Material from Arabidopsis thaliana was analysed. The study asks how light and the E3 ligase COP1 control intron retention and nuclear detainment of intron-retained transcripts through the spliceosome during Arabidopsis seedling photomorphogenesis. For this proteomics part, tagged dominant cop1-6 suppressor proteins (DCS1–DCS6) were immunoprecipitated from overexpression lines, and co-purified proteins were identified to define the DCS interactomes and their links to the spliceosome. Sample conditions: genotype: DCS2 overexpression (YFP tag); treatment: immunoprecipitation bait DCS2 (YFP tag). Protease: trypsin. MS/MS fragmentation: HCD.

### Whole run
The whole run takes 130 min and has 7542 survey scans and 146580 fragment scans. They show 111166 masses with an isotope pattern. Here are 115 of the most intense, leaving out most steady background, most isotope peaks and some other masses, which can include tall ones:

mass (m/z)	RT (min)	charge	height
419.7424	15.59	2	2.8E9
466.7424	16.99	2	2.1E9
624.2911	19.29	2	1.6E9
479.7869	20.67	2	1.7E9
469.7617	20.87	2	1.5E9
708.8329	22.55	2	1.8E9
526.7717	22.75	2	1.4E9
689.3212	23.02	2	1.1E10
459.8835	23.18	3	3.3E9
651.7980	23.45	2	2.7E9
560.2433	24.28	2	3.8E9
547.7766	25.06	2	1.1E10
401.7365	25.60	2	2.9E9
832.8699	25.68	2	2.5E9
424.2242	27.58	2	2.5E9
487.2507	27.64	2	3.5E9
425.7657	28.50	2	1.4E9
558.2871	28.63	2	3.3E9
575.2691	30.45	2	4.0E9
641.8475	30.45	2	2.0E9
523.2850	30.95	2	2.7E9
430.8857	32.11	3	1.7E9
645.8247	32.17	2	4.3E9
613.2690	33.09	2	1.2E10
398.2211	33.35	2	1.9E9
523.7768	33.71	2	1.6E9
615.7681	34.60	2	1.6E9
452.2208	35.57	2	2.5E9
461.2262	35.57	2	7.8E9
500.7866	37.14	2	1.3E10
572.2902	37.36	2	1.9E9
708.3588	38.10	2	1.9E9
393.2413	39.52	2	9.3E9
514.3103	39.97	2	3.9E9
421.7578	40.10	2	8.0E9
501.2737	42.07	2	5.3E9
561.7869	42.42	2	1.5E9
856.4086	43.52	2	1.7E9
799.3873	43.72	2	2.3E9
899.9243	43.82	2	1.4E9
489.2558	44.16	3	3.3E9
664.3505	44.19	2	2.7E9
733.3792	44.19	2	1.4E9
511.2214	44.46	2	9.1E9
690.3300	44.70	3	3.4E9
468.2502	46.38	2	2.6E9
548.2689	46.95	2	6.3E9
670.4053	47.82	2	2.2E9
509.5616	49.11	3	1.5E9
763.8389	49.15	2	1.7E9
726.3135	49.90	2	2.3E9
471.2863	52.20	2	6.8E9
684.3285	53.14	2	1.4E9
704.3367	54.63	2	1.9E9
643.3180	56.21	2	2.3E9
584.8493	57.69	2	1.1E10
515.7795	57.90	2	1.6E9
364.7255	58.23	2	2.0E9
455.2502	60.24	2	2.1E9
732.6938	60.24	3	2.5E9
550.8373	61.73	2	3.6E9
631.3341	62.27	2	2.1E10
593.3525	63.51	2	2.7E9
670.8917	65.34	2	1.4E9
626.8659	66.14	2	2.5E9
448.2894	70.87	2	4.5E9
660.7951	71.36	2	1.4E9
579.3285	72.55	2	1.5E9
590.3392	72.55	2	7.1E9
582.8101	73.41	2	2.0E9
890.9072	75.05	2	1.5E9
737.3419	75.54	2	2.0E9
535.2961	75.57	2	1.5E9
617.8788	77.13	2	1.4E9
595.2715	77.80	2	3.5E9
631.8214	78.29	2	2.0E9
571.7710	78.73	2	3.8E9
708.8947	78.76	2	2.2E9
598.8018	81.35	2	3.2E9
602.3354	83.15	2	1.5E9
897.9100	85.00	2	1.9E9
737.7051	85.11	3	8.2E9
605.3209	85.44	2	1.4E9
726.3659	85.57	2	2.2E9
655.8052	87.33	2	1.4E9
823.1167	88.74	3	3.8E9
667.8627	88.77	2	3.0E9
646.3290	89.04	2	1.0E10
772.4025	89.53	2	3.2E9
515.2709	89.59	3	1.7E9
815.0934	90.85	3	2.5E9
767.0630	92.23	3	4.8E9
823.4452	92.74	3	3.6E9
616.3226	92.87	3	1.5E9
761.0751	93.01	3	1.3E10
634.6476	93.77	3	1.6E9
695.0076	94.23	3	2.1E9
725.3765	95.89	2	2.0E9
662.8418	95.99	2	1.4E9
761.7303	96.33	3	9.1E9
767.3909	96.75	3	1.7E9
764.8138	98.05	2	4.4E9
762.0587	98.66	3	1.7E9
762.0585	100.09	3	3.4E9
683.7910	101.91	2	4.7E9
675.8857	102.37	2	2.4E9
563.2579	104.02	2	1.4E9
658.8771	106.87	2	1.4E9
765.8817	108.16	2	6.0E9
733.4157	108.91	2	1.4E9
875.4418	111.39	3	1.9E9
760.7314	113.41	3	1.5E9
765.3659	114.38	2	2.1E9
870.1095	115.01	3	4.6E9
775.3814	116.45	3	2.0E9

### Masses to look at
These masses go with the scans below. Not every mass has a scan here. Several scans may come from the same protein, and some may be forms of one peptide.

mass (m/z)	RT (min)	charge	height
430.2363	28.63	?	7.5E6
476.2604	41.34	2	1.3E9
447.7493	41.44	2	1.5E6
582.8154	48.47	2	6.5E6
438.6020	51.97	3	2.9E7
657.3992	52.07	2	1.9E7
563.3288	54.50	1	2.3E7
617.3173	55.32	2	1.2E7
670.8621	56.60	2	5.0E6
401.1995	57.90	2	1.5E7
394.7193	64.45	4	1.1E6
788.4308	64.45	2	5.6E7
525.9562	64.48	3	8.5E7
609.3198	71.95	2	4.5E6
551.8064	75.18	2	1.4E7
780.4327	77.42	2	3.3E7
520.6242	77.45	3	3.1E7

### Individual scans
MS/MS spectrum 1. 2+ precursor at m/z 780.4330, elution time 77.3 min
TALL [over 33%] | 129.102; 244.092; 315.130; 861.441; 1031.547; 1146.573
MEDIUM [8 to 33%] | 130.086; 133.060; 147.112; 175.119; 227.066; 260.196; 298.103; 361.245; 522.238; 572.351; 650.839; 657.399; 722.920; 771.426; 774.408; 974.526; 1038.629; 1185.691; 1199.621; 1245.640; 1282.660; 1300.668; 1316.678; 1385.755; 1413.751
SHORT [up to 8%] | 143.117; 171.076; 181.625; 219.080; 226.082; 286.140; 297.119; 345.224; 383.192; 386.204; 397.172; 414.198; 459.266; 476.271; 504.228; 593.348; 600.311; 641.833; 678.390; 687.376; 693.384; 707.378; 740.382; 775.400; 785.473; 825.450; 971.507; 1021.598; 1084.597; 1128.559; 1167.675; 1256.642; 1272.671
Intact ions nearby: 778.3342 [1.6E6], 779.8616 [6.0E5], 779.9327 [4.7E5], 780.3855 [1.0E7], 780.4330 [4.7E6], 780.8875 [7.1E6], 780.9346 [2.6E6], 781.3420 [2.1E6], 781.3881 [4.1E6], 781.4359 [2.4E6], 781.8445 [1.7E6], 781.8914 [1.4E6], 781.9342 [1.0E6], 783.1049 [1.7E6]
Likeliest peptide: DMKFPRPVLDTLK
Probability: 99%
Other contenders: nothing close
Fragment annotation: 129.102 y1-H2O+, 1199.621 b10+, 1038.629 y9+, 722.920 y12++, 147.112 y1+, 1185.691 y10+, 361.245 y3+, 771.426 prec-H2O++, 522.238 b4+, 1413.751 b12+, 1300.668 b11+, 1385.755 a12+, 130.086 y1-NH3+, 650.839 b11++, 260.196 y2+, 657.399 y11++, 1282.660 b11-H2O+, 219.080 a2+, 641.833 b11-H2O++, 1084.597 b9+, 600.311 b10++, 707.378 b12++, 593.348 y10++, 504.228 b4-H2O+, 1021.598 y9-NH3+, 1167.675 y10-H2O+, 785.473 y7+, 678.390 PRPVLD internal, 476.271 y4+, 971.507 b8+, 1272.671 a11+

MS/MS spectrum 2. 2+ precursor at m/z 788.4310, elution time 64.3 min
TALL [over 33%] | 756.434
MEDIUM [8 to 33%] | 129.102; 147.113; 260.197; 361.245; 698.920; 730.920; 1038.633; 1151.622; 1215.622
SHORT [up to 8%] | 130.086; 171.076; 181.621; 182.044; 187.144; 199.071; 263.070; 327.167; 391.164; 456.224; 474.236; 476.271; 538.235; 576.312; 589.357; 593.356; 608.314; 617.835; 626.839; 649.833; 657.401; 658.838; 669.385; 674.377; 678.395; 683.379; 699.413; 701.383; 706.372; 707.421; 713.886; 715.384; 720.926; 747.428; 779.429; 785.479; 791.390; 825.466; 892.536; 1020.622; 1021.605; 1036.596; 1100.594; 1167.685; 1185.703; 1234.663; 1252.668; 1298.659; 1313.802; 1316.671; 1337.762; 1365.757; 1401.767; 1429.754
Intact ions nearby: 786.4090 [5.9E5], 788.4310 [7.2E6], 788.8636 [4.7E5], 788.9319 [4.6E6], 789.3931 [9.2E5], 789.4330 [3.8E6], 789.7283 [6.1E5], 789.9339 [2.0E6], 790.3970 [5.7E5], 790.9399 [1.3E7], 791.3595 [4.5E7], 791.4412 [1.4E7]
Against scan 1, the neutral mass is about 16.00 Da heavier. Recurring here: scan 1's y2+, y3+, y4+, y7+, y9+, y10+, y10++ and y11++. Shifted by that mass, divided by the ion's charge: scan 1's b4+ to 538.235, b9+ to 1100.594, b10+ to 1215.622, b10++ to 608.314, b11+ to 1316.671.
Likeliest peptide: DM(+15.99)KFPRPVLDTLK
Probability: 99%
Other contenders: nothing close
Fragment annotation: 756.434 prec-CH4SO++, 1038.633 y9+, 1151.622 b10-CH4SO+, 147.113 y1+, 129.102 y1-H2O+, 361.245 y3+, 730.920 y12++, 698.920 y12-CH4SO++, 1215.622 b10+, 260.197 y2+, 1185.703 y10+, 779.429 prec-H2O++, 130.086 y1-NH3+, 649.833 b11-H2O++, 1365.757 b12-CH4SO+, 474.236 b4-CH4SO+, 658.838 b11++, 1316.671 b11+, 657.401 y11++, 1252.668 b11-CH4SO+, 1429.754 b12+, 1036.596 b9-CH4SO+, 608.314 b10++, 263.070 b2+, 538.235 b4+, 706.372 b12-H2O++, 785.479 y7+, 1298.659 b11-H2O+, 678.395 PRPVLD internal, 1100.594 b9+, 476.271 y4+, 715.384 b12++, 1313.802 y11+, 1021.605 y9-NH3+, 1401.767 a12+, 391.164 b3+, 1020.622 y9-H2O+, 589.357 y5+, 199.071 b2-CH4SO+, 327.167 b3-CH4SO+, 791.390 b6+, 1167.685 y10-H2O+, 593.356 y10++

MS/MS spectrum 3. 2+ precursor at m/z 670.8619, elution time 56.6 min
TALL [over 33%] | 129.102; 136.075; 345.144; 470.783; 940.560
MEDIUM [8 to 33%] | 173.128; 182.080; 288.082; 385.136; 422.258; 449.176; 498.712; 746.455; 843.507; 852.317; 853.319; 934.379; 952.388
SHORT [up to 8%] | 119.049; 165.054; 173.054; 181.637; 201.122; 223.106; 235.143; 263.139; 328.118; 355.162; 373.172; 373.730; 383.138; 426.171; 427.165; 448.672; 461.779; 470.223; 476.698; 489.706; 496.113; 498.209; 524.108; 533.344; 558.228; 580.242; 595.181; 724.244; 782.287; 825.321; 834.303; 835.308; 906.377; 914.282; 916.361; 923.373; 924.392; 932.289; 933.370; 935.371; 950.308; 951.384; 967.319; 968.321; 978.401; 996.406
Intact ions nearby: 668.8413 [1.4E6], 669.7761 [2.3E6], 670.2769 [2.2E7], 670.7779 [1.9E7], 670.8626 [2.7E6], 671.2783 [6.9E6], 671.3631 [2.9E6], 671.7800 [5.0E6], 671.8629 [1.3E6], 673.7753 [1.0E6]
Likeliest peptide: GDDIPPPIKNFK
Probability: 70%
Other contenders: anything else (30%)
Fragment annotation: 940.560 y8+, 129.102 y1-H2O+, 470.783 y8++, 843.507 y7+, 288.082 b3+, 422.258 y7++, 746.455 y6+, 533.344 PPPIK internal, 173.054 b2+, 373.730 y6++

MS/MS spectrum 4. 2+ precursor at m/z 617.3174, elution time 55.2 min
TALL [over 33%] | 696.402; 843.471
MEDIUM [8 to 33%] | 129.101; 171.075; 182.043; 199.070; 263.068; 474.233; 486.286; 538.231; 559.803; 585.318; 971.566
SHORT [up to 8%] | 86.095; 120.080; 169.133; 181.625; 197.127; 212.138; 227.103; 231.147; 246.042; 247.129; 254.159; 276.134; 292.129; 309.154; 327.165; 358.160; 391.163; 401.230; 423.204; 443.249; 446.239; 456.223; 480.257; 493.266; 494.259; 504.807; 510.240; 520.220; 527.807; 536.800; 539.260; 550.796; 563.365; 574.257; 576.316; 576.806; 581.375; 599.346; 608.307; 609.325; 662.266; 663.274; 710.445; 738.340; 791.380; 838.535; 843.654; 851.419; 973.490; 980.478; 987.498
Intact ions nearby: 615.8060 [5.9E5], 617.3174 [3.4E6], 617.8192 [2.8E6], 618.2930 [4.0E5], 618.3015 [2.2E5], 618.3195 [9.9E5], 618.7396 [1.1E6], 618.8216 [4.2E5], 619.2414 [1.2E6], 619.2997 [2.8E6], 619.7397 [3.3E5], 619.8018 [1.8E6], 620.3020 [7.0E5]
Compared with scan 2, the neutral mass is about 342.23 Da lighter. The peaks in common include that scan's b2+, b3+, b4+ and b6+. Moved by the same mass: that scan's y5+ to 247.129 (y2+ here), y7+ to 443.249 (y4+ here), y9+ to 696.402 (y6+ here), y10+ to 843.471 (y7+ here), y11+ to 971.566 (y8+ here).
Likeliest peptide: DM(+15.99)KFPRPVLD
Probability: 99%
Other contenders: nothing close
Fragment annotation: 696.402 y6+, 843.471 y7+, 971.566 y8+, 585.318 prec-CH4SO++, 263.068 b2+, 559.803 y9++, 474.233 b4-CH4SO+, 486.286 y8++, 538.231 b4+, 199.070 b2-CH4SO+, 563.365 PRPVL internal, 527.807 y9-CH4SO++, 599.346 y5+, 391.163 b3+, 254.159 PR internal, 550.796 b9++, 443.249 y4+, 327.165 b3-CH4SO+, 520.220 b4-H2O+, 86.095 imm(L/I), 247.129 y2+, 494.259 b8++, 987.498 b8+, 120.080 imm(F), 791.380 b6+, 401.230 FPR internal, 608.307 prec-H2O++, 197.127 PV internal, 169.133 PV-CO internal, 423.204 M(+15.99)KF internal, 510.240 a4+

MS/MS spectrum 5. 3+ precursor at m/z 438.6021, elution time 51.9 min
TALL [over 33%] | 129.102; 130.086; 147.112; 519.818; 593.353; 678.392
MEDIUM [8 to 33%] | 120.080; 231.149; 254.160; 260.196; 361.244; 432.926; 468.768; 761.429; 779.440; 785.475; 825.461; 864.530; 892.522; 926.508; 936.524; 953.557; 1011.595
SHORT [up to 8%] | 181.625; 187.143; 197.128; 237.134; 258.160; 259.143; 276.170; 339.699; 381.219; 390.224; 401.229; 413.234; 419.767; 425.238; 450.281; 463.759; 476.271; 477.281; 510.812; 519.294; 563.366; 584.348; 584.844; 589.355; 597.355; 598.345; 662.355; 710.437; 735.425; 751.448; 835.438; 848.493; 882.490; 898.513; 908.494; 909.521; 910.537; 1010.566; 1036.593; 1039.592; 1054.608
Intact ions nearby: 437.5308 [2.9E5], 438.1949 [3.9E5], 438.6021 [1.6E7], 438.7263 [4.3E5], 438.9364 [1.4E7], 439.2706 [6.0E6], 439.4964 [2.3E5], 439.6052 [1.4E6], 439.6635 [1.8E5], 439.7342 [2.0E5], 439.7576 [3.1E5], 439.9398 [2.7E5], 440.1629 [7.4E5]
Relative to scan 1, the neutral mass is about 246.07 Da lighter. The peaks in common include that scan's y1+, y2+, y3+, y4+, y7+ and y10++. Moved by the same mass, divided by the ion's charge: scan 1's b4+ to 276.170 (b2+ here), b10+ to 953.557 (b8+ here), b10++ to 477.281 (b8++ here), b11+ to 1054.608 (b9+ here), b12++ to 584.348 (b10++ here).
Likeliest peptide: KFPRPVLDTLK
Probability: 99%
Other contenders: nothing close
Fragment annotation: 129.102 y1-H2O+, 519.818 y9++, 593.353 y10++, 678.392 PRPVLD internal, 147.112 y1+, 130.086 y1-NH3+, 361.244 y3+, 254.160 PR internal, 260.196 y2+, 120.080 imm(F), 785.475 y7+, 432.926 prec-NH3+++, 953.557 b8+, 936.524 b8-NH3+, 468.768 b8-NH3++, 477.281 b8++, 476.271 y4+, 510.812 y9-H2O++, 259.143 b2-NH3+, 258.160 b2-H2O+, 1036.593 b9-H2O+, 563.366 PRPVL internal, 519.294 b9-NH3++, 450.281 PRPV internal, 276.170 b2+, 584.844 y10-NH3++, 425.238 PVLD internal, 589.355 y5+, 1054.608 b9+, 584.348 b10++, 401.229 FPR internal, 197.128 PV internal, 419.767 b7++

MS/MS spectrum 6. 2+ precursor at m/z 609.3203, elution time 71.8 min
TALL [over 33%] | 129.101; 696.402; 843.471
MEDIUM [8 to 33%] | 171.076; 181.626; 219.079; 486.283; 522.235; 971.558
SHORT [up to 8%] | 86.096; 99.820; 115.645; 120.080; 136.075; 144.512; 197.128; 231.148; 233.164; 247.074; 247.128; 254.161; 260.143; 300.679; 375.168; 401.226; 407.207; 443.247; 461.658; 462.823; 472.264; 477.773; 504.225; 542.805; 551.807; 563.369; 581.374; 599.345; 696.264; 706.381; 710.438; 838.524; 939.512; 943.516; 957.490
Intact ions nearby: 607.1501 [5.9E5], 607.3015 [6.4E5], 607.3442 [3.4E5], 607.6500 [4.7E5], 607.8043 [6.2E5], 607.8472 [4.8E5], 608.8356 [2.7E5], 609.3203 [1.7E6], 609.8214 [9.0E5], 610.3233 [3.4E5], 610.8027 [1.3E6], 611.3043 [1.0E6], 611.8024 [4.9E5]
Compared with scan 4, this peptide measures about 15.99 Da lighter. Recurring here: scan 4's y2+, y4+, y5+, y6+, y7+, y8+ and y8++. Moved by the same mass, divided by the ion's charge: scan 4's b2+ to 247.074, b3+ to 375.168, b4+ to 522.235, b9++ to 542.805, y9++ to 551.807.
Likeliest peptide: DMKFPRPVLD
Probability: 99%
Other contenders: nothing close
Fragment annotation: 696.402 y6+, 843.471 y7+, 971.558 y8+, 522.235 b4+, 219.079 a2+, 486.283 y8++, 551.807 y9++, 504.225 b4-H2O+, 254.161 PR internal, 542.805 b9++, 86.096 imm(L/I), 260.143 MK internal, 120.080 imm(F), 599.345 y5+, 407.207 MKF internal, 443.247 y4+, 247.074 b2+, 247.128 y2+, 477.773 y8-NH3++, 401.226 FPR internal, 375.168 b3+, 197.128 PV internal

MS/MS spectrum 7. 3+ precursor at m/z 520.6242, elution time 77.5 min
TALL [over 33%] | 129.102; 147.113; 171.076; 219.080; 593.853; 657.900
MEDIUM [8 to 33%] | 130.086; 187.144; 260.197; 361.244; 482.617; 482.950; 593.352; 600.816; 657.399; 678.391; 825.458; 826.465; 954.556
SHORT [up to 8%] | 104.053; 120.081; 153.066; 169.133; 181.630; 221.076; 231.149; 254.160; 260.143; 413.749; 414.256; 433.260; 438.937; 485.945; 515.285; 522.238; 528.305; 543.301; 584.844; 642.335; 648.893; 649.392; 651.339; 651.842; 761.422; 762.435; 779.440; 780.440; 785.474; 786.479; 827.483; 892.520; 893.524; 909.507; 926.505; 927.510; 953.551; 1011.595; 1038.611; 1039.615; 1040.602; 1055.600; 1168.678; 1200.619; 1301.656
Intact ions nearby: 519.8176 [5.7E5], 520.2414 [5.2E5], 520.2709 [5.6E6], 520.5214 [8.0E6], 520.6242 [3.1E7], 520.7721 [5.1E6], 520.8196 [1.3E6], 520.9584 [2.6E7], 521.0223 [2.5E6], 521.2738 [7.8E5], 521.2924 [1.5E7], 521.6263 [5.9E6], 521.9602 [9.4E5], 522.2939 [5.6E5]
Same neutral mass as scan 1, in a different charge state and at about the same time. Shared peaks include scan 1's b4+, y1+, y2+, y3+, y7+, y10++ and y11++.
Likeliest peptide: DMKFPRPVLDTLK
Probability: 99%
Other contenders: nothing close
Fragment annotation: 129.102 y1-H2O+, 147.113 y1+, 219.080 a2+, 130.086 y1-NH3+, 593.352 y10++, 361.244 y3+, 657.399 y11++, 678.391 PRPVLD internal, 260.197 y2+, 522.238 b4+, 584.844 y10-NH3++, 1168.678 y10-NH3+, 785.474 y7+, 104.053 imm(M), 120.081 imm(F)

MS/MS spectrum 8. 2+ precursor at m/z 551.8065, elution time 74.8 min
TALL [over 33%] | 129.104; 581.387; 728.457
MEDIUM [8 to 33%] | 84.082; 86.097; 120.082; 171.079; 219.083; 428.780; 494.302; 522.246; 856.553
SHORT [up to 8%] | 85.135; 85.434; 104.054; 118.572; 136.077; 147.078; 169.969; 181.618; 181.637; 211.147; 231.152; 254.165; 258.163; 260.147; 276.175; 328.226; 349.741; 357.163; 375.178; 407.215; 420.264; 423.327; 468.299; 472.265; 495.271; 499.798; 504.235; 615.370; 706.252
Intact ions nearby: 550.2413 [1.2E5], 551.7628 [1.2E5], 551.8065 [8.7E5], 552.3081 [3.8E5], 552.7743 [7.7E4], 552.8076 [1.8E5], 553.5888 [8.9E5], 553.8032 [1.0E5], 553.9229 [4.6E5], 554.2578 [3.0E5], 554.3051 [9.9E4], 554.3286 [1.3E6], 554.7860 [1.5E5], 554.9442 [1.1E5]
Against scan 6, the neutral mass is about 115.03 Da lighter. The peaks in common include that scan's b3+ and b4+. Shifted by that mass, divided by the ion's charge: that scan's y4+ to 328.226 (y3+ here), y6+ to 581.387 (y5+ here), y7+ to 728.457 (y6+ here), y8++ to 428.780 (y7++ here), y9++ to 494.302 (y8++ here).
Likeliest peptide: DMKFPRPVL
Probability: 99%
Other contenders: nothing close
Fragment annotation: 581.387 y5+, 728.457 y6+, 856.553 y7+, 428.780 y7++, 219.083 a2+, 522.246 b4+, 84.082 imm(K-NH3), 86.097 imm(L/I), 120.082 imm(F), 494.302 y8++, 504.235 b4-H2O+, 254.165 PR internal, 260.147 MK internal, 328.226 y3+, 420.264 y7-NH3++, 104.054 imm(M), 407.215 MKF internal, 276.175 KF internal, 375.178 b3+, 357.163 b3-H2O+

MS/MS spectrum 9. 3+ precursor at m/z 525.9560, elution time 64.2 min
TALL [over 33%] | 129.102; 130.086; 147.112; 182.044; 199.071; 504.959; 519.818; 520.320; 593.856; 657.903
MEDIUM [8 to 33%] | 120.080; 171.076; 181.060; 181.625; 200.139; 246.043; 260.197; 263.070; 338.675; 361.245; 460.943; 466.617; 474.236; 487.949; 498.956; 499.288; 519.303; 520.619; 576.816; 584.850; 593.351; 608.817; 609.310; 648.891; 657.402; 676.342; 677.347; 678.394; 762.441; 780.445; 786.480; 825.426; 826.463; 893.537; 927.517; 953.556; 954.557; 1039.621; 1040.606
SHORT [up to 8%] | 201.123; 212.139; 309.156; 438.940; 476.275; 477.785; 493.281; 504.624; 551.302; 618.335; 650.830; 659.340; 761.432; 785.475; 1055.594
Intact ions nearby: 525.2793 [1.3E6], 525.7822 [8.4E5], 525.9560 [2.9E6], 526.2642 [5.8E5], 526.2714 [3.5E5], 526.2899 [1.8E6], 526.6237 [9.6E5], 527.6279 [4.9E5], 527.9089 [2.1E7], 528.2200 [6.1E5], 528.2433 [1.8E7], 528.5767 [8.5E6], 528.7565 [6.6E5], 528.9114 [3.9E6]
Same neutral mass as scan 2, at another charge and at about the same time. Shared peaks include that scan's b2+, y1+, y2+, y3+, y4+, y7+, y10++ and y11++.
Likeliest peptide: DM(+15.99)KFPRPVLDTLK
Probability: 99%
Other contenders: nothing close
Fragment annotation: 129.102 y1-H2O+, 147.112 y1+, 130.086 y1-NH3+, 199.071 b2-CH4SO+, 519.818 y9++, 361.245 y3+, 593.351 y10++, 263.070 b2+, 657.402 y11++, 678.394 PRPVLD internal, 120.080 imm(F), 260.197 y2+, 474.236 b4-CH4SO+, 648.891 y11-NH3++, 476.275 y4+, 504.624 prec-CH4SO+++, 785.475 y7+

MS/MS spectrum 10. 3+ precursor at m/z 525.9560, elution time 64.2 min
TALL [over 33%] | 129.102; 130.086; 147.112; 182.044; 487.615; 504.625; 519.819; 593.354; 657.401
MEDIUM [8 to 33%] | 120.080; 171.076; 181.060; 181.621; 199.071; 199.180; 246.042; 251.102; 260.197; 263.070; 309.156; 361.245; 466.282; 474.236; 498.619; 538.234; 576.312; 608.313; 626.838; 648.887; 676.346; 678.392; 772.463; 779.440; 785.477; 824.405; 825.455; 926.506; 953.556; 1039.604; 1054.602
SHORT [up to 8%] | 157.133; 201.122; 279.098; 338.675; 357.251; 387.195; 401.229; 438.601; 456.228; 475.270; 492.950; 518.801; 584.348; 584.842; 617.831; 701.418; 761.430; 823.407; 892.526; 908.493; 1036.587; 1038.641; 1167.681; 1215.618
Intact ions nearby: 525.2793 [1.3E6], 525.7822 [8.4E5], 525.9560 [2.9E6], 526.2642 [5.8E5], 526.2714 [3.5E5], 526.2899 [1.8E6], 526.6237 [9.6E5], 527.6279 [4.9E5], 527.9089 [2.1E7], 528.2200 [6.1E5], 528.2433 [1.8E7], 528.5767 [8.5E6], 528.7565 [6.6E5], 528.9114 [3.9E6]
The same precursor as scan 9 and at about the same time. Shared peaks include that scan's b2+, y1+, y2+, y3+, y7+, y9++, y10++ and y11++.
Likeliest peptide: DM(+15.99)KFPRPVLDTLK
Probability: 99%
Other contenders: nothing close
Fragment annotation: 593.354 y10++, 657.401 y11++, 519.819 y9++, 129.102 y1-H2O+, 504.625 prec-CH4SO+++, 147.112 y1+, 130.086 y1-NH3+, 487.615 y12+++, 361.245 y3+, 199.071 b2-CH4SO+, 678.392 PRPVLD internal, 120.080 imm(F), 263.070 b2+, 785.477 y7+, 608.313 b10++, 260.197 y2+, 538.234 b4+, 474.236 b4-CH4SO+, 648.887 y11-NH3++, 1167.681 y10-H2O+, 438.601 y11+++, 387.195 b6-H2O++, 584.348 y10-H2O++, 1036.587 b9-CH4SO+, 1215.618 b10+, 401.229 FPR internal, 584.842 y10-NH3++

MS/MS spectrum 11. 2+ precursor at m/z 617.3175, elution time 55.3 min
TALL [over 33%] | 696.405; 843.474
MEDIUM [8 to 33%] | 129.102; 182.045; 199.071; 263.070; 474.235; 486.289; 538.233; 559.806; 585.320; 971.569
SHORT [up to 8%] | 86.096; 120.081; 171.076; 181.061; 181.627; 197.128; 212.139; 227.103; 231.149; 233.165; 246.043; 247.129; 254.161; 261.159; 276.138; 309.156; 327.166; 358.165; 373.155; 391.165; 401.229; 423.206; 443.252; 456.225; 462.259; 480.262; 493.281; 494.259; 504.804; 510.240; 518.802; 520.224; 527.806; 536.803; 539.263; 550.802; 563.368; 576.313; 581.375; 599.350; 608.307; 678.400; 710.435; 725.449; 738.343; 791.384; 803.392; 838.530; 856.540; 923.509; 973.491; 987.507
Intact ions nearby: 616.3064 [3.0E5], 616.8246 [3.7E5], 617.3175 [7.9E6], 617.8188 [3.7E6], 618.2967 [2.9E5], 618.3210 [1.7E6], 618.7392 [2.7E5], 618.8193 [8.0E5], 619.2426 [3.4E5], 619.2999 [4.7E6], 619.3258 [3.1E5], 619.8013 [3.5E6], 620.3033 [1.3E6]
Same precursor as scan 4 and at about the same time. The peaks in common include that scan's y2+, y4+, y5+, y6+, y7+, y8+, y8++ and y9++.
Likeliest peptide: DM(+15.99)KFPRPVLD
Probability: 99%
Other contenders: nothing close
Fragment annotation: 696.405 y6+, 843.474 y7+, 971.569 y8+, 585.320 prec-CH4SO++, 559.806 y9++, 263.070 b2+, 474.235 b4-CH4SO+, 538.233 b4+, 486.289 y8++, 199.071 b2-CH4SO+, 527.806 y9-CH4SO++, 327.166 b3-CH4SO+, 391.165 b3+, 599.350 y5+, 254.161 PR internal, 494.259 b8++, 443.252 y4+, 550.802 b9++, 563.368 PRPVL internal, 247.129 y2+, 120.081 imm(F), 276.138 M(+15.99)K internal, 520.224 b4-H2O+, 197.128 PV internal, 987.507 b8+, 86.096 imm(L/I), 791.384 b6+, 510.240 a4+, 423.206 M(+15.99)KF internal, 923.509 b8-CH4SO+, 373.155 b3-H2O+, 401.229 FPR internal, 678.400 y6-H2O+

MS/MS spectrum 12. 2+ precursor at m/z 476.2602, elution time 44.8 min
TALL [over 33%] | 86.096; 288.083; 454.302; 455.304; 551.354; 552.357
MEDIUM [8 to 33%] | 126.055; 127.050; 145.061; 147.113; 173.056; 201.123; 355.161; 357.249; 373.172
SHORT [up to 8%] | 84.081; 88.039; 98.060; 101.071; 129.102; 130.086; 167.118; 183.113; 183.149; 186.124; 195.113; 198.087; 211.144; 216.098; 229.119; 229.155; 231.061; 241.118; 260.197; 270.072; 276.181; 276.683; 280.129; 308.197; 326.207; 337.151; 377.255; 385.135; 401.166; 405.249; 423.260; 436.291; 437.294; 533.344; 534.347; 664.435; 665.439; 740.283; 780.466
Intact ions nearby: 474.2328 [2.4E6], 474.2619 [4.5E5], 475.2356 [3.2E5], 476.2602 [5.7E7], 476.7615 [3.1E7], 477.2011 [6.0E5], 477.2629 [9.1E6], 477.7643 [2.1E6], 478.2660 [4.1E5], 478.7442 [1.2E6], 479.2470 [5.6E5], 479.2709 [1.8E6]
Likeliest peptide: GDDIPPPIK
Probability: 99%
Other contenders: nothing close
Fragment annotation: 288.083 b3+, 551.354 y5+, 454.302 y4+, 86.096 imm(L/I), 173.056 b2+, 201.123 DI-CO internal, 357.249 y3+, 145.061 a2+, 373.172 a4+, 147.113 y1+, 195.113 PP internal, 270.072 b3-H2O+, 183.149 IP-CO internal, 211.144 IP internal, 405.249 IPPP internal, 231.061 DD internal, 276.181 y5++, 167.118 PP-CO internal, 260.197 y2+, 436.291 y4-H2O+, 308.197 IPP internal, 130.086 y1-NH3+, 129.102 y1-H2O+, 88.039 imm(D), 401.166 b4+, 229.119 DI internal, 664.435 y6+, 84.081 imm(K-NH3)

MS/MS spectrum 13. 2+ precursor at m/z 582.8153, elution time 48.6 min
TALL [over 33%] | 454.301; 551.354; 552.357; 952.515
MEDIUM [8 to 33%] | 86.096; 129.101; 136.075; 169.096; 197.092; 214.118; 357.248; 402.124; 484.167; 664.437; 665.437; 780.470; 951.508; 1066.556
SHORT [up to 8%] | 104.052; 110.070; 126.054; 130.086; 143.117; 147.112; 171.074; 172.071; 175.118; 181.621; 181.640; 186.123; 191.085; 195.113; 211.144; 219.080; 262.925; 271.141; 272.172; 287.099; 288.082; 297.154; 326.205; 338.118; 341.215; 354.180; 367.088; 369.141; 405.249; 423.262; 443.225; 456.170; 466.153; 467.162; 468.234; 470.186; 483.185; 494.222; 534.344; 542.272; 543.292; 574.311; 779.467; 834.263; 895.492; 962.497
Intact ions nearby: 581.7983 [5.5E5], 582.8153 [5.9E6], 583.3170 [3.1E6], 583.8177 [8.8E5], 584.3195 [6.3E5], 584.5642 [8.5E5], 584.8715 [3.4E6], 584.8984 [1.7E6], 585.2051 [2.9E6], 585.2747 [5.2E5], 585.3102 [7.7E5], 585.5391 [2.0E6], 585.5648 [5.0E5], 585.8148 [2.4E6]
Against scan 12, the neutral mass is about 213.11 Da heavier. Recurring here: that scan's y1+, y3+, y4+, y5+ and y6+.
Likeliest peptide: VNGDDIPPPIK
Probability: 99%
Other contenders: nothing close
Fragment annotation: 551.354 y5+, 454.301 y4+, 214.118 b2+, 357.248 y3+, 86.096 imm(L/I), 402.124 NGDD internal, 484.167 b5-NH3+, 197.092 b2-NH3+, 129.101 y1-H2O+, 951.508 y9+, 664.437 y6+, 405.249 IPPP internal, 147.112 y1+, 779.467 y7+, 186.123 a2+, 483.185 b5-H2O+, 369.141 b4-NH3+, 130.086 y1-NH3+, 287.099 NGD internal, 288.082 GDD internal, 271.141 b3+

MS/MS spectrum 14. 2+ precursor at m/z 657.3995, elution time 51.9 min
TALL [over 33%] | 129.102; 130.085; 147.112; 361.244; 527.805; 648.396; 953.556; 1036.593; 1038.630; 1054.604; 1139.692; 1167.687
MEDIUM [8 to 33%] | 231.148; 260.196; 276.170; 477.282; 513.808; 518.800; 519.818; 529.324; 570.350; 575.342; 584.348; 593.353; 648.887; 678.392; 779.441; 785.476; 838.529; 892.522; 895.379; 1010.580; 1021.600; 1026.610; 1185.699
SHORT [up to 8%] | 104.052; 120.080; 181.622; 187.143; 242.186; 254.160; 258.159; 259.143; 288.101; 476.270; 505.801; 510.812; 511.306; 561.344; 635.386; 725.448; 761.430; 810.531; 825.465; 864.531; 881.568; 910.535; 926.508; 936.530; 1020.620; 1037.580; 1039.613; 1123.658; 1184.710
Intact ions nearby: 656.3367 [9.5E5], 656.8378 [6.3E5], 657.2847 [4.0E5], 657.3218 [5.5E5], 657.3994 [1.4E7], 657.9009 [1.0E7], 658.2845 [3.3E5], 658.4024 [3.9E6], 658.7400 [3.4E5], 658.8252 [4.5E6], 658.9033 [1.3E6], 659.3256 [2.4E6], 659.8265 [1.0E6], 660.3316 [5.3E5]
The same neutral mass as scan 5, at another charge and at about the same time. The peaks in common include that scan's b10++, y1+, y2+, y3+, y4+, y7+, y9++ and y10++.
Likeliest peptide: KFPRPVLDTLK
Probability: 99%
Other contenders: nothing close
Fragment annotation: 953.556 b8+, 129.102 y1-H2O+, 147.112 y1+, 1038.630 y9+, 1167.687 b10+, 1054.604 b9+, 361.244 y3+, 1139.692 a10+, 527.805 b9++, 1036.593 b9-H2O+, 648.396 prec-H2O++, 130.085 y1-NH3+, 519.818 y9++, 260.196 y2+, 648.887 prec-NH3++, 593.353 y10++, 584.348 b10++, 1185.699 y10+, 678.392 PRPVLD internal, 518.800 b9-H2O++, 838.529 b7+, 785.476 y7+, 1026.610 a9+, 276.170 b2+, 477.282 b8++, 575.342 b10-H2O++, 1021.600 y9-NH3+, 529.324 b4+, 476.270 y4+, 1020.620 y9-H2O+, 725.448 b6+, 254.160 PR internal, 936.530 b8-NH3+, 258.159 b2-H2O+, 810.531 a7+, 1037.580 b9-NH3+, 510.812 y9-H2O++, 259.143 b2-NH3+, 242.186 y2-H2O+, 120.080 imm(F)

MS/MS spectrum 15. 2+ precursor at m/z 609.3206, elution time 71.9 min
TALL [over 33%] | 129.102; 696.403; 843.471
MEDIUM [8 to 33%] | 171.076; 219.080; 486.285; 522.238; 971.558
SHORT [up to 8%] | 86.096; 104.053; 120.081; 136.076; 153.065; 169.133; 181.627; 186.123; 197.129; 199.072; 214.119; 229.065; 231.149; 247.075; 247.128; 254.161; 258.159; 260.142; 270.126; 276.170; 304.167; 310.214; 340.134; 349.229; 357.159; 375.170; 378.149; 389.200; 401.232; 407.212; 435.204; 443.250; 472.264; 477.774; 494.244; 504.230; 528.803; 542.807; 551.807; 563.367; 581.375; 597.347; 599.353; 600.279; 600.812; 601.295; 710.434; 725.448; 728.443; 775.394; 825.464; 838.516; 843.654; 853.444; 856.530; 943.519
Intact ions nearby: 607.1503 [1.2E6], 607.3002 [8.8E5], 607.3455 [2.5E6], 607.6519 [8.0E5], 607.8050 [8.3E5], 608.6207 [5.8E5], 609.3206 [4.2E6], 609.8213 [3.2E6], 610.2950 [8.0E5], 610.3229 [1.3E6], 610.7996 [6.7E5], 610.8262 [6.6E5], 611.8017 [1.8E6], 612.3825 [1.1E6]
The same precursor as scan 6 and at about the same time. The peaks in common include that scan's y2+, y4+, y5+, y6+, y7+, y8+, y8++ and y9++.
Likeliest peptide: DMKFPRPVLD
Probability: 99%
Other contenders: nothing close
Fragment annotation: 696.403 y6+, 843.471 y7+, 971.558 y8+, 522.238 b4+, 219.080 a2+, 486.285 y8++, 504.230 b4-H2O+, 260.142 MK internal, 551.807 y9++, 86.096 imm(L/I), 407.212 MKF internal, 254.161 PR internal, 120.081 imm(F), 563.367 PRPVL internal, 599.353 y5+, 494.244 a4+, 443.250 y4+, 375.170 b3+, 247.128 y2+, 276.170 KF internal, 477.774 y8-NH3++, 247.075 b2+, 401.232 FPR internal, 542.807 b9++, 775.394 b6+, 600.812 prec-NH3++, 229.065 b2-H2O+, 169.133 PV-CO internal, 357.159 b3-H2O+, 197.129 PV internal, 825.464 y7-H2O+, 104.053 imm(M), 310.214 PVL internal

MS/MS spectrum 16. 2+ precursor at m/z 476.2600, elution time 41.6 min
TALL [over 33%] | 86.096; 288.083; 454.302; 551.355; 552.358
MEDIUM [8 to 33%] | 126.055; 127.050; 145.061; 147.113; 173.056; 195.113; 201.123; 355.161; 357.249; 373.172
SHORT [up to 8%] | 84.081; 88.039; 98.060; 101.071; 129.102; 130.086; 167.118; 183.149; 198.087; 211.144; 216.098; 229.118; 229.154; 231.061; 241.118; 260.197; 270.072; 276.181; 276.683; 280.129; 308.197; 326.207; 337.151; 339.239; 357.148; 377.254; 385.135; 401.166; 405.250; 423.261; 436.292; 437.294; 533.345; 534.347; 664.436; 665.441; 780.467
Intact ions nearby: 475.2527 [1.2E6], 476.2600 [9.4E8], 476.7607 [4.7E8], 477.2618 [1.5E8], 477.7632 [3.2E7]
Same precursor as scan 12, but 3 min earlier. The peaks in common include that scan's b4+, y1+, y2+, y3+, y4+, y5+, y5++ and y6+.
Likeliest peptide: GDDIPPPIK
Probability: 99%
Other contenders: nothing close
Fragment annotation: 551.355 y5+, 288.083 b3+, 454.302 y4+, 86.096 imm(L/I), 173.056 b2+, 201.123 DI-CO internal, 357.249 y3+, 145.061 a2+, 373.172 a4+, 147.113 y1+, 195.113 PP internal, 270.072 b3-H2O+, 183.149 IP-CO internal, 405.250 IPPP internal, 231.061 DD internal, 211.144 IP internal, 276.181 y5++, 167.118 PP-CO internal, 308.197 IPP internal, 436.292 y4-H2O+, 260.197 y2+, 129.102 y1-H2O+, 130.086 y1-NH3+, 88.039 imm(D), 229.118 DI internal, 664.436 y6+, 339.239 y3-H2O+, 84.081 imm(K-NH3), 401.166 b4+

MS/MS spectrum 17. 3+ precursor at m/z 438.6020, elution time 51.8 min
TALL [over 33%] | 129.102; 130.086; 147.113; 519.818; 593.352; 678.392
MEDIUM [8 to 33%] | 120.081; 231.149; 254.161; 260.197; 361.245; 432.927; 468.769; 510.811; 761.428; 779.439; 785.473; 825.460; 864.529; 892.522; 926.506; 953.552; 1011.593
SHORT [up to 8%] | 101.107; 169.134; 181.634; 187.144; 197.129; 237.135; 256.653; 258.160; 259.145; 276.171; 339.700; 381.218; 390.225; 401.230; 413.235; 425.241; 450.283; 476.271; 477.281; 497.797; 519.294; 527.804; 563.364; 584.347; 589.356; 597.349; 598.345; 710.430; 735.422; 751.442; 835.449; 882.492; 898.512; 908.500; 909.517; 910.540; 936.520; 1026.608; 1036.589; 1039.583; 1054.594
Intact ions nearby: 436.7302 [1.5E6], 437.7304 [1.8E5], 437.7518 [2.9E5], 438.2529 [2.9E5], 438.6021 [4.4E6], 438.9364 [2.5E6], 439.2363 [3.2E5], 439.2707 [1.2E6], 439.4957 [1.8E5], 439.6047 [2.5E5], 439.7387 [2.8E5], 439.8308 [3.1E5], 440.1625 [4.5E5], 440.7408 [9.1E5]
The same neutral mass as scan 14, at another charge and at about the same time. Recurring here: that scan's b10++, y1+, y2+, y3+, y4+, y7+, y9++ and y10++.
Likeliest peptide: KFPRPVLDTLK
Probability: 99%
Other contenders: nothing close
Fragment annotation: 129.102 y1-H2O+, 519.818 y9++, 147.113 y1+, 678.392 PRPVLD internal, 130.086 y1-NH3+, 593.352 y10++, 361.245 y3+, 254.161 PR internal, 120.081 imm(F), 260.197 y2+, 785.473 y7+, 468.769 b8-NH3++, 510.811 y9-H2O++, 432.927 prec-NH3+++, 953.552 b8+, 258.160 b2-H2O+, 477.281 b8++, 936.520 b8-NH3+, 276.171 b2+, 259.145 b2-NH3+, 1036.589 b9-H2O+, 584.347 b10++, 589.356 y5+, 563.364 PRPVL internal, 1054.594 b9+, 519.294 b9-NH3++, 476.271 y4+, 425.241 PVLD internal, 169.134 PV-CO internal, 1026.608 a9+, 197.129 PV internal, 450.283 PRPV internal, 401.230 FPR internal, 256.653 b4-NH3++, 527.804 b9++, 101.107 a1+

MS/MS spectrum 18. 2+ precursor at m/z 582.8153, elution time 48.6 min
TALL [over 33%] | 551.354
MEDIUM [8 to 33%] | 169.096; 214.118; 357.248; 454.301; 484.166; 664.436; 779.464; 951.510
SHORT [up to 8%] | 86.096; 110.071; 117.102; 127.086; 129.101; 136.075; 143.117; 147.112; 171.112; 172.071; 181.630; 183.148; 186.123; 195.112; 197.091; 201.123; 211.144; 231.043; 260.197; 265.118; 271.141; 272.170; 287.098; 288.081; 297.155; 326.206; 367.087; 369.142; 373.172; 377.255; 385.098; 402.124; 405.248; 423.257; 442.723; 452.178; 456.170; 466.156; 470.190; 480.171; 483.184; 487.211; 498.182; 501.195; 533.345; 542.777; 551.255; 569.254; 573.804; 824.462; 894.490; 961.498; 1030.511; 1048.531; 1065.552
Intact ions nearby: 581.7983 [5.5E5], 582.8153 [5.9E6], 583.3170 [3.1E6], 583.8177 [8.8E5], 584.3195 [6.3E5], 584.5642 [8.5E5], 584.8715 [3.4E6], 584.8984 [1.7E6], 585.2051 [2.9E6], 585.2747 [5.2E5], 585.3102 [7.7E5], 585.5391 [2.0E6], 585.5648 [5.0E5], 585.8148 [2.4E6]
Same precursor as scan 13 and at about the same time. Shared peaks include scan 13's b3+, y1+, y3+, y4+, y5+, y6+, y7+ and y9+.
Likeliest peptide: VNGDDIPPPIK
Probability: 99%
Other contenders: nothing close
Fragment annotation: 551.354 y5+, 454.301 y4+, 951.510 y9+, 214.118 b2+, 357.248 y3+, 779.464 y7+, 664.436 y6+, 484.166 b5-NH3+, 197.091 b2-NH3+, 1065.552 y10+, 402.124 NGDD internal, 405.248 IPPP internal, 894.490 y8+, 86.096 imm(L/I), 186.123 a2+, 369.142 b4-NH3+, 129.101 y1-H2O+, 147.112 y1+, 288.081 GDD internal, 501.195 b5+, 172.071 NG internal, 1048.531 y10-NH3+, 211.144 IP internal, 271.141 b3+, 287.098 NGD internal, 195.112 PP internal, 573.804 prec-H2O++, 260.197 y2+, 183.148 IP-CO internal, 483.184 b5-H2O+

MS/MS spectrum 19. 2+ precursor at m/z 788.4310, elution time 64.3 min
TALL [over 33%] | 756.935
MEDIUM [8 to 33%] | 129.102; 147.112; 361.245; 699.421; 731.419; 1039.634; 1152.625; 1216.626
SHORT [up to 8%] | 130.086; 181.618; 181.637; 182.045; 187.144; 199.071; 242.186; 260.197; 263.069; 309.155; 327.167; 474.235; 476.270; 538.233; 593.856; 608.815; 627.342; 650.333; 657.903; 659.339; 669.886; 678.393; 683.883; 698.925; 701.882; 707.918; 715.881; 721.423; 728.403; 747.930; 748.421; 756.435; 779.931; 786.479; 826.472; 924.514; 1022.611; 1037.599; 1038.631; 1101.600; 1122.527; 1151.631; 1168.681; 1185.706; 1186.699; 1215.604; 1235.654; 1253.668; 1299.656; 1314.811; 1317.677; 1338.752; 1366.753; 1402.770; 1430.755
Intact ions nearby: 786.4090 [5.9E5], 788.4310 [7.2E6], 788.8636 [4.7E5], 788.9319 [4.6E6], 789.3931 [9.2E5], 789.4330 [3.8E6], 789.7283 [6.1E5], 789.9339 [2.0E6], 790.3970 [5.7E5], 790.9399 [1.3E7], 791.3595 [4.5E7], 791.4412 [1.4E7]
The same precursor as scan 2 and at about the same time. Recurring here: that scan's b4+, b10+, y1+, y2+, y3+, y4+, y9+ and y10+.
Likeliest peptide: DM(+15.99)KFPRPVLDTLK
Probability: 99%
Other contenders: nothing close
Fragment annotation: 147.112 y1+, 129.102 y1-H2O+, 361.245 y3+, 130.086 y1-NH3+, 1038.631 y9+, 260.197 y2+, 756.435 prec-CH4SO++, 474.235 b4-CH4SO+, 263.069 b2+, 538.233 b4+, 1299.656 b11-NH3+, 327.167 b3-CH4SO+, 476.270 y4+, 1215.604 b10+, 1185.706 y10+, 199.071 b2-CH4SO+, 1168.681 y10-NH3+, 242.186 y2-H2O+

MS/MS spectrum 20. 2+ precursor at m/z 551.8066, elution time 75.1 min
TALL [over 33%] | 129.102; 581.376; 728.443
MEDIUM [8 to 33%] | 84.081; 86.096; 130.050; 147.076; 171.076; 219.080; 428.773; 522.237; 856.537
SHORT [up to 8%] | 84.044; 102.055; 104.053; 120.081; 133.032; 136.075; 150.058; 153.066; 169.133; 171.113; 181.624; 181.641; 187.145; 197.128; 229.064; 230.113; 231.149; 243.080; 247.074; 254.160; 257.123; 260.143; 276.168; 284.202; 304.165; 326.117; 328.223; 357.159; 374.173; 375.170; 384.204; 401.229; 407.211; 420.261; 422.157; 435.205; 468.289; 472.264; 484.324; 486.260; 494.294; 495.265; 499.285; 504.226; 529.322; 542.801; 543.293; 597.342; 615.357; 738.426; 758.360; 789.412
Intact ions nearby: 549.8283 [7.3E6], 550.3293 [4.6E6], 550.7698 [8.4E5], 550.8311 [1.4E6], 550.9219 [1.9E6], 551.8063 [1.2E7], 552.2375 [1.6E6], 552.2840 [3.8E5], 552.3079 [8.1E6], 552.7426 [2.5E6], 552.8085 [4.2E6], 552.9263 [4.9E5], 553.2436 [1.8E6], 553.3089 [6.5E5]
The same precursor as scan 8 and at about the same time. Shared peaks include scan 8's b3+, b4+, y3+, y5+, y6+, y7+, y7++ and y8++.
Likeliest peptide: DMKFPRPVL
Probability: 99%
Other contenders: nothing close
Fragment annotation: 581.376 y5+, 728.443 y6+, 856.537 y7+, 219.080 a2+, 86.096 imm(L/I), 428.773 y7++, 522.237 b4+, 84.081 imm(K-NH3), 254.160 PR internal, 504.226 b4-H2O+, 494.294 y8++, 260.143 MK internal, 407.211 MKF internal, 104.053 imm(M), 420.261 y7-NH3++, 375.170 b3+, 120.081 imm(F), 328.223 y3+, 486.260 b8++, 543.293 prec-NH3++, 401.229 FPR internal, 247.074 b2+, 484.324 y4+, 197.128 PV internal, 542.801 prec-H2O++, 169.133 PV-CO internal, 229.064 b2-H2O+, 357.159 b3-H2O+, 276.168 KF internal, 529.322 KFPR internal, 758.360 b6-NH3+

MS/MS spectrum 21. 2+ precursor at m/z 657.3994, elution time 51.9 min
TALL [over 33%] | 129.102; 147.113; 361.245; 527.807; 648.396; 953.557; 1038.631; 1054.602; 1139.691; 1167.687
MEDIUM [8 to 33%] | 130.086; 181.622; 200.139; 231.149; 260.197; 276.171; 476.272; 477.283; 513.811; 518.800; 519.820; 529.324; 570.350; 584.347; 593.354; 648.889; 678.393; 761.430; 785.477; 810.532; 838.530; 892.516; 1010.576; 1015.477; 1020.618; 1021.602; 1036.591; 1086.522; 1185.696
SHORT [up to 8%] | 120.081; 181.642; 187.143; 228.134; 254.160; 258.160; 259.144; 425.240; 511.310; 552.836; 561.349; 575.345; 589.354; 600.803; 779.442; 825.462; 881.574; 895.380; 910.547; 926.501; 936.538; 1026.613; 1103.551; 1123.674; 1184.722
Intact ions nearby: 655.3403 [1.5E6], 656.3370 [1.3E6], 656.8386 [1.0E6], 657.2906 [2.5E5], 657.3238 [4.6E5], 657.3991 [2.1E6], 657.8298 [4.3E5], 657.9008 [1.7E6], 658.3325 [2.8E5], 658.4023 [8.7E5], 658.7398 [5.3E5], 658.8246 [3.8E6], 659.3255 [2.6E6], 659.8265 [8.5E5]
Same neutral mass as scan 17, in a different charge state and at about the same time. Recurring here: that scan's y1+, y2+, y3+, y4+, y5+, y7+, y9++ and y10++.
Likeliest peptide: KFPRPVLDTLK
Probability: 99%
Other contenders: nothing close
Fragment annotation: 953.557 b8+, 129.102 y1-H2O+, 147.113 y1+, 1038.631 y9+, 1167.687 b10+, 361.245 y3+, 1054.602 b9+, 1139.691 a10+, 648.396 prec-H2O++, 527.807 b9++, 130.086 y1-NH3+, 519.820 y9++, 1036.591 b9-H2O+, 648.889 prec-NH3++, 260.197 y2+, 584.347 b10++, 1185.696 y10+, 678.393 PRPVLD internal, 593.354 y10++, 477.283 b8++, 276.171 b2+, 518.800 b9-H2O++, 785.477 y7+, 1021.602 y9-NH3+, 1020.618 y9-H2O+, 838.530 b7+, 529.324 b4+, 476.272 y4+, 810.532 a7+, 1026.613 a9+, 575.345 b10-H2O++, 511.310 b4-H2O+, 258.160 b2-H2O+, 589.354 y5+, 254.160 PR internal, 425.240 PVLD internal, 259.144 b2-NH3+, 936.538 b8-NH3+, 120.081 imm(F)

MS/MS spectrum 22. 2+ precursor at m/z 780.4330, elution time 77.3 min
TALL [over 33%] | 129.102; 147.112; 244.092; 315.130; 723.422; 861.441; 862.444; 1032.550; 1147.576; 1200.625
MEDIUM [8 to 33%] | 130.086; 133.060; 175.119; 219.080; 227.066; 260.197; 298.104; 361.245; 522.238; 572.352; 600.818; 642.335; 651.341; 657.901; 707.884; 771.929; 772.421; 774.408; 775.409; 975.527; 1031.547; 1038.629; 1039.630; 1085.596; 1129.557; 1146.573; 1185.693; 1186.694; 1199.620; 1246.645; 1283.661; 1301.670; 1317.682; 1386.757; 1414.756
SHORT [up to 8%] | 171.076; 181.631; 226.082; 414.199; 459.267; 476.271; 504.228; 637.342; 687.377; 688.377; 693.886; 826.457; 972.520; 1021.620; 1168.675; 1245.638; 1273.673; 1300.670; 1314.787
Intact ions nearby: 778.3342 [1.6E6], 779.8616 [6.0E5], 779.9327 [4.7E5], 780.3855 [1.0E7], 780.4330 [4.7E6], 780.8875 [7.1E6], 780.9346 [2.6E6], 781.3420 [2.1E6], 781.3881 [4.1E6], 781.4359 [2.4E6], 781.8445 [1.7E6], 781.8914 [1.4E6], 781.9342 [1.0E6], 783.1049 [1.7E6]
Same precursor as scan 1 and at about the same time. Shared peaks include scan 1's b10+, b11+, y1+, y2+, y3+, y4+, y9+ and y10+.
Likeliest peptide: DMKFPRPVLDTLK
Probability: 99%
Other contenders: nothing close
Fragment annotation: 129.102 y1-H2O+, 147.112 y1+, 361.245 y3+, 130.086 y1-NH3+, 260.197 y2+, 1038.629 y9+, 522.238 b4+, 1199.620 b10+, 219.080 a2+, 1185.693 y10+, 1300.670 b11+, 1168.675 y10-NH3+, 504.228 b4-H2O+, 476.271 y4+

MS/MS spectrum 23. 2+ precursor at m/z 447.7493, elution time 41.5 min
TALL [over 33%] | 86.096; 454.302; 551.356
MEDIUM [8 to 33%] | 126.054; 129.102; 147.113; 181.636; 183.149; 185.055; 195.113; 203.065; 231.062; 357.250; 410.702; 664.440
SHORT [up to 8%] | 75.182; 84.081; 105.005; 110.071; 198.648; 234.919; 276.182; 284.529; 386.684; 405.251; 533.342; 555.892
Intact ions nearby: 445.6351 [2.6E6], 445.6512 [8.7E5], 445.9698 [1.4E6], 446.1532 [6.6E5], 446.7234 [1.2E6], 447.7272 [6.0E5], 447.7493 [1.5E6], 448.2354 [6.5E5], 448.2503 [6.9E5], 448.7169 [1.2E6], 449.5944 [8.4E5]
Against scan 16, this peptide measures about 57.02 Da lighter. Recurring here: that scan's y1+, y3+, y4+, y5+, y5++ and y6+. Shifted by that mass: scan 16's b3+ to 231.062 (b2+ here).
Likeliest peptide: DDIPPPIK
Probability: 99%
Other contenders: nothing close
Fragment annotation: 86.096 imm(L/I), 551.356 y5+, 454.302 y4+, 357.250 y3+, 231.062 b2+, 147.113 y1+, 203.065 a2+, 129.102 y1-H2O+, 195.113 PP internal, 664.440 y6+, 84.081 imm(K-NH3), 276.182 y5++, 405.251 IPPP internal

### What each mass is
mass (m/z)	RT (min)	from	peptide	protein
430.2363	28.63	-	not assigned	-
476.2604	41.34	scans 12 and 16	GDDIPPPIK	RH35
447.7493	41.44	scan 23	DDIPPPIK	RH35
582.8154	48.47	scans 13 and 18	VNGDDIPPPIK	RH35
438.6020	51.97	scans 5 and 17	KFPRPVLDTLK	RH35
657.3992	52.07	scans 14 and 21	KFPRPVLDTLK	RH35
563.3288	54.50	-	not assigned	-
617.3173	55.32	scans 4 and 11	DM(+15.99)KFPRPVLD	RH35
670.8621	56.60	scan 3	GDDIPPPIKNFK (uncertain)	RH35, if the peptide is right
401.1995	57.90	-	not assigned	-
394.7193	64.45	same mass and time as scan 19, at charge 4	DM(+15.99)KFPRPVLDTLK	RH35
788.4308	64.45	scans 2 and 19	DM(+15.99)KFPRPVLDTLK	RH35
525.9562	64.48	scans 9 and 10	DM(+15.99)KFPRPVLDTLK	RH35
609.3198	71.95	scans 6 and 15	DMKFPRPVLD	RH35
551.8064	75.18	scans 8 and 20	DMKFPRPVL	RH35
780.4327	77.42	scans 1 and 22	DMKFPRPVLDTLK	RH35
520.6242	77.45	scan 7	DMKFPRPVLDTLK	RH35

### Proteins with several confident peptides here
- Scans 1, 2, 4, 5, 6, 7, 8, 9, 10, 11, 12, 13, 14, 15, 16, 17, 18, 19, 20, 21, 22 and 23: 7 peptides of DEAD-box ATP-dependent RNA helicase 35 (RH35, Q9LU46). These scans cover residues 136-146 and 150-162 of its 591 residues. Scan 3 may belong here too.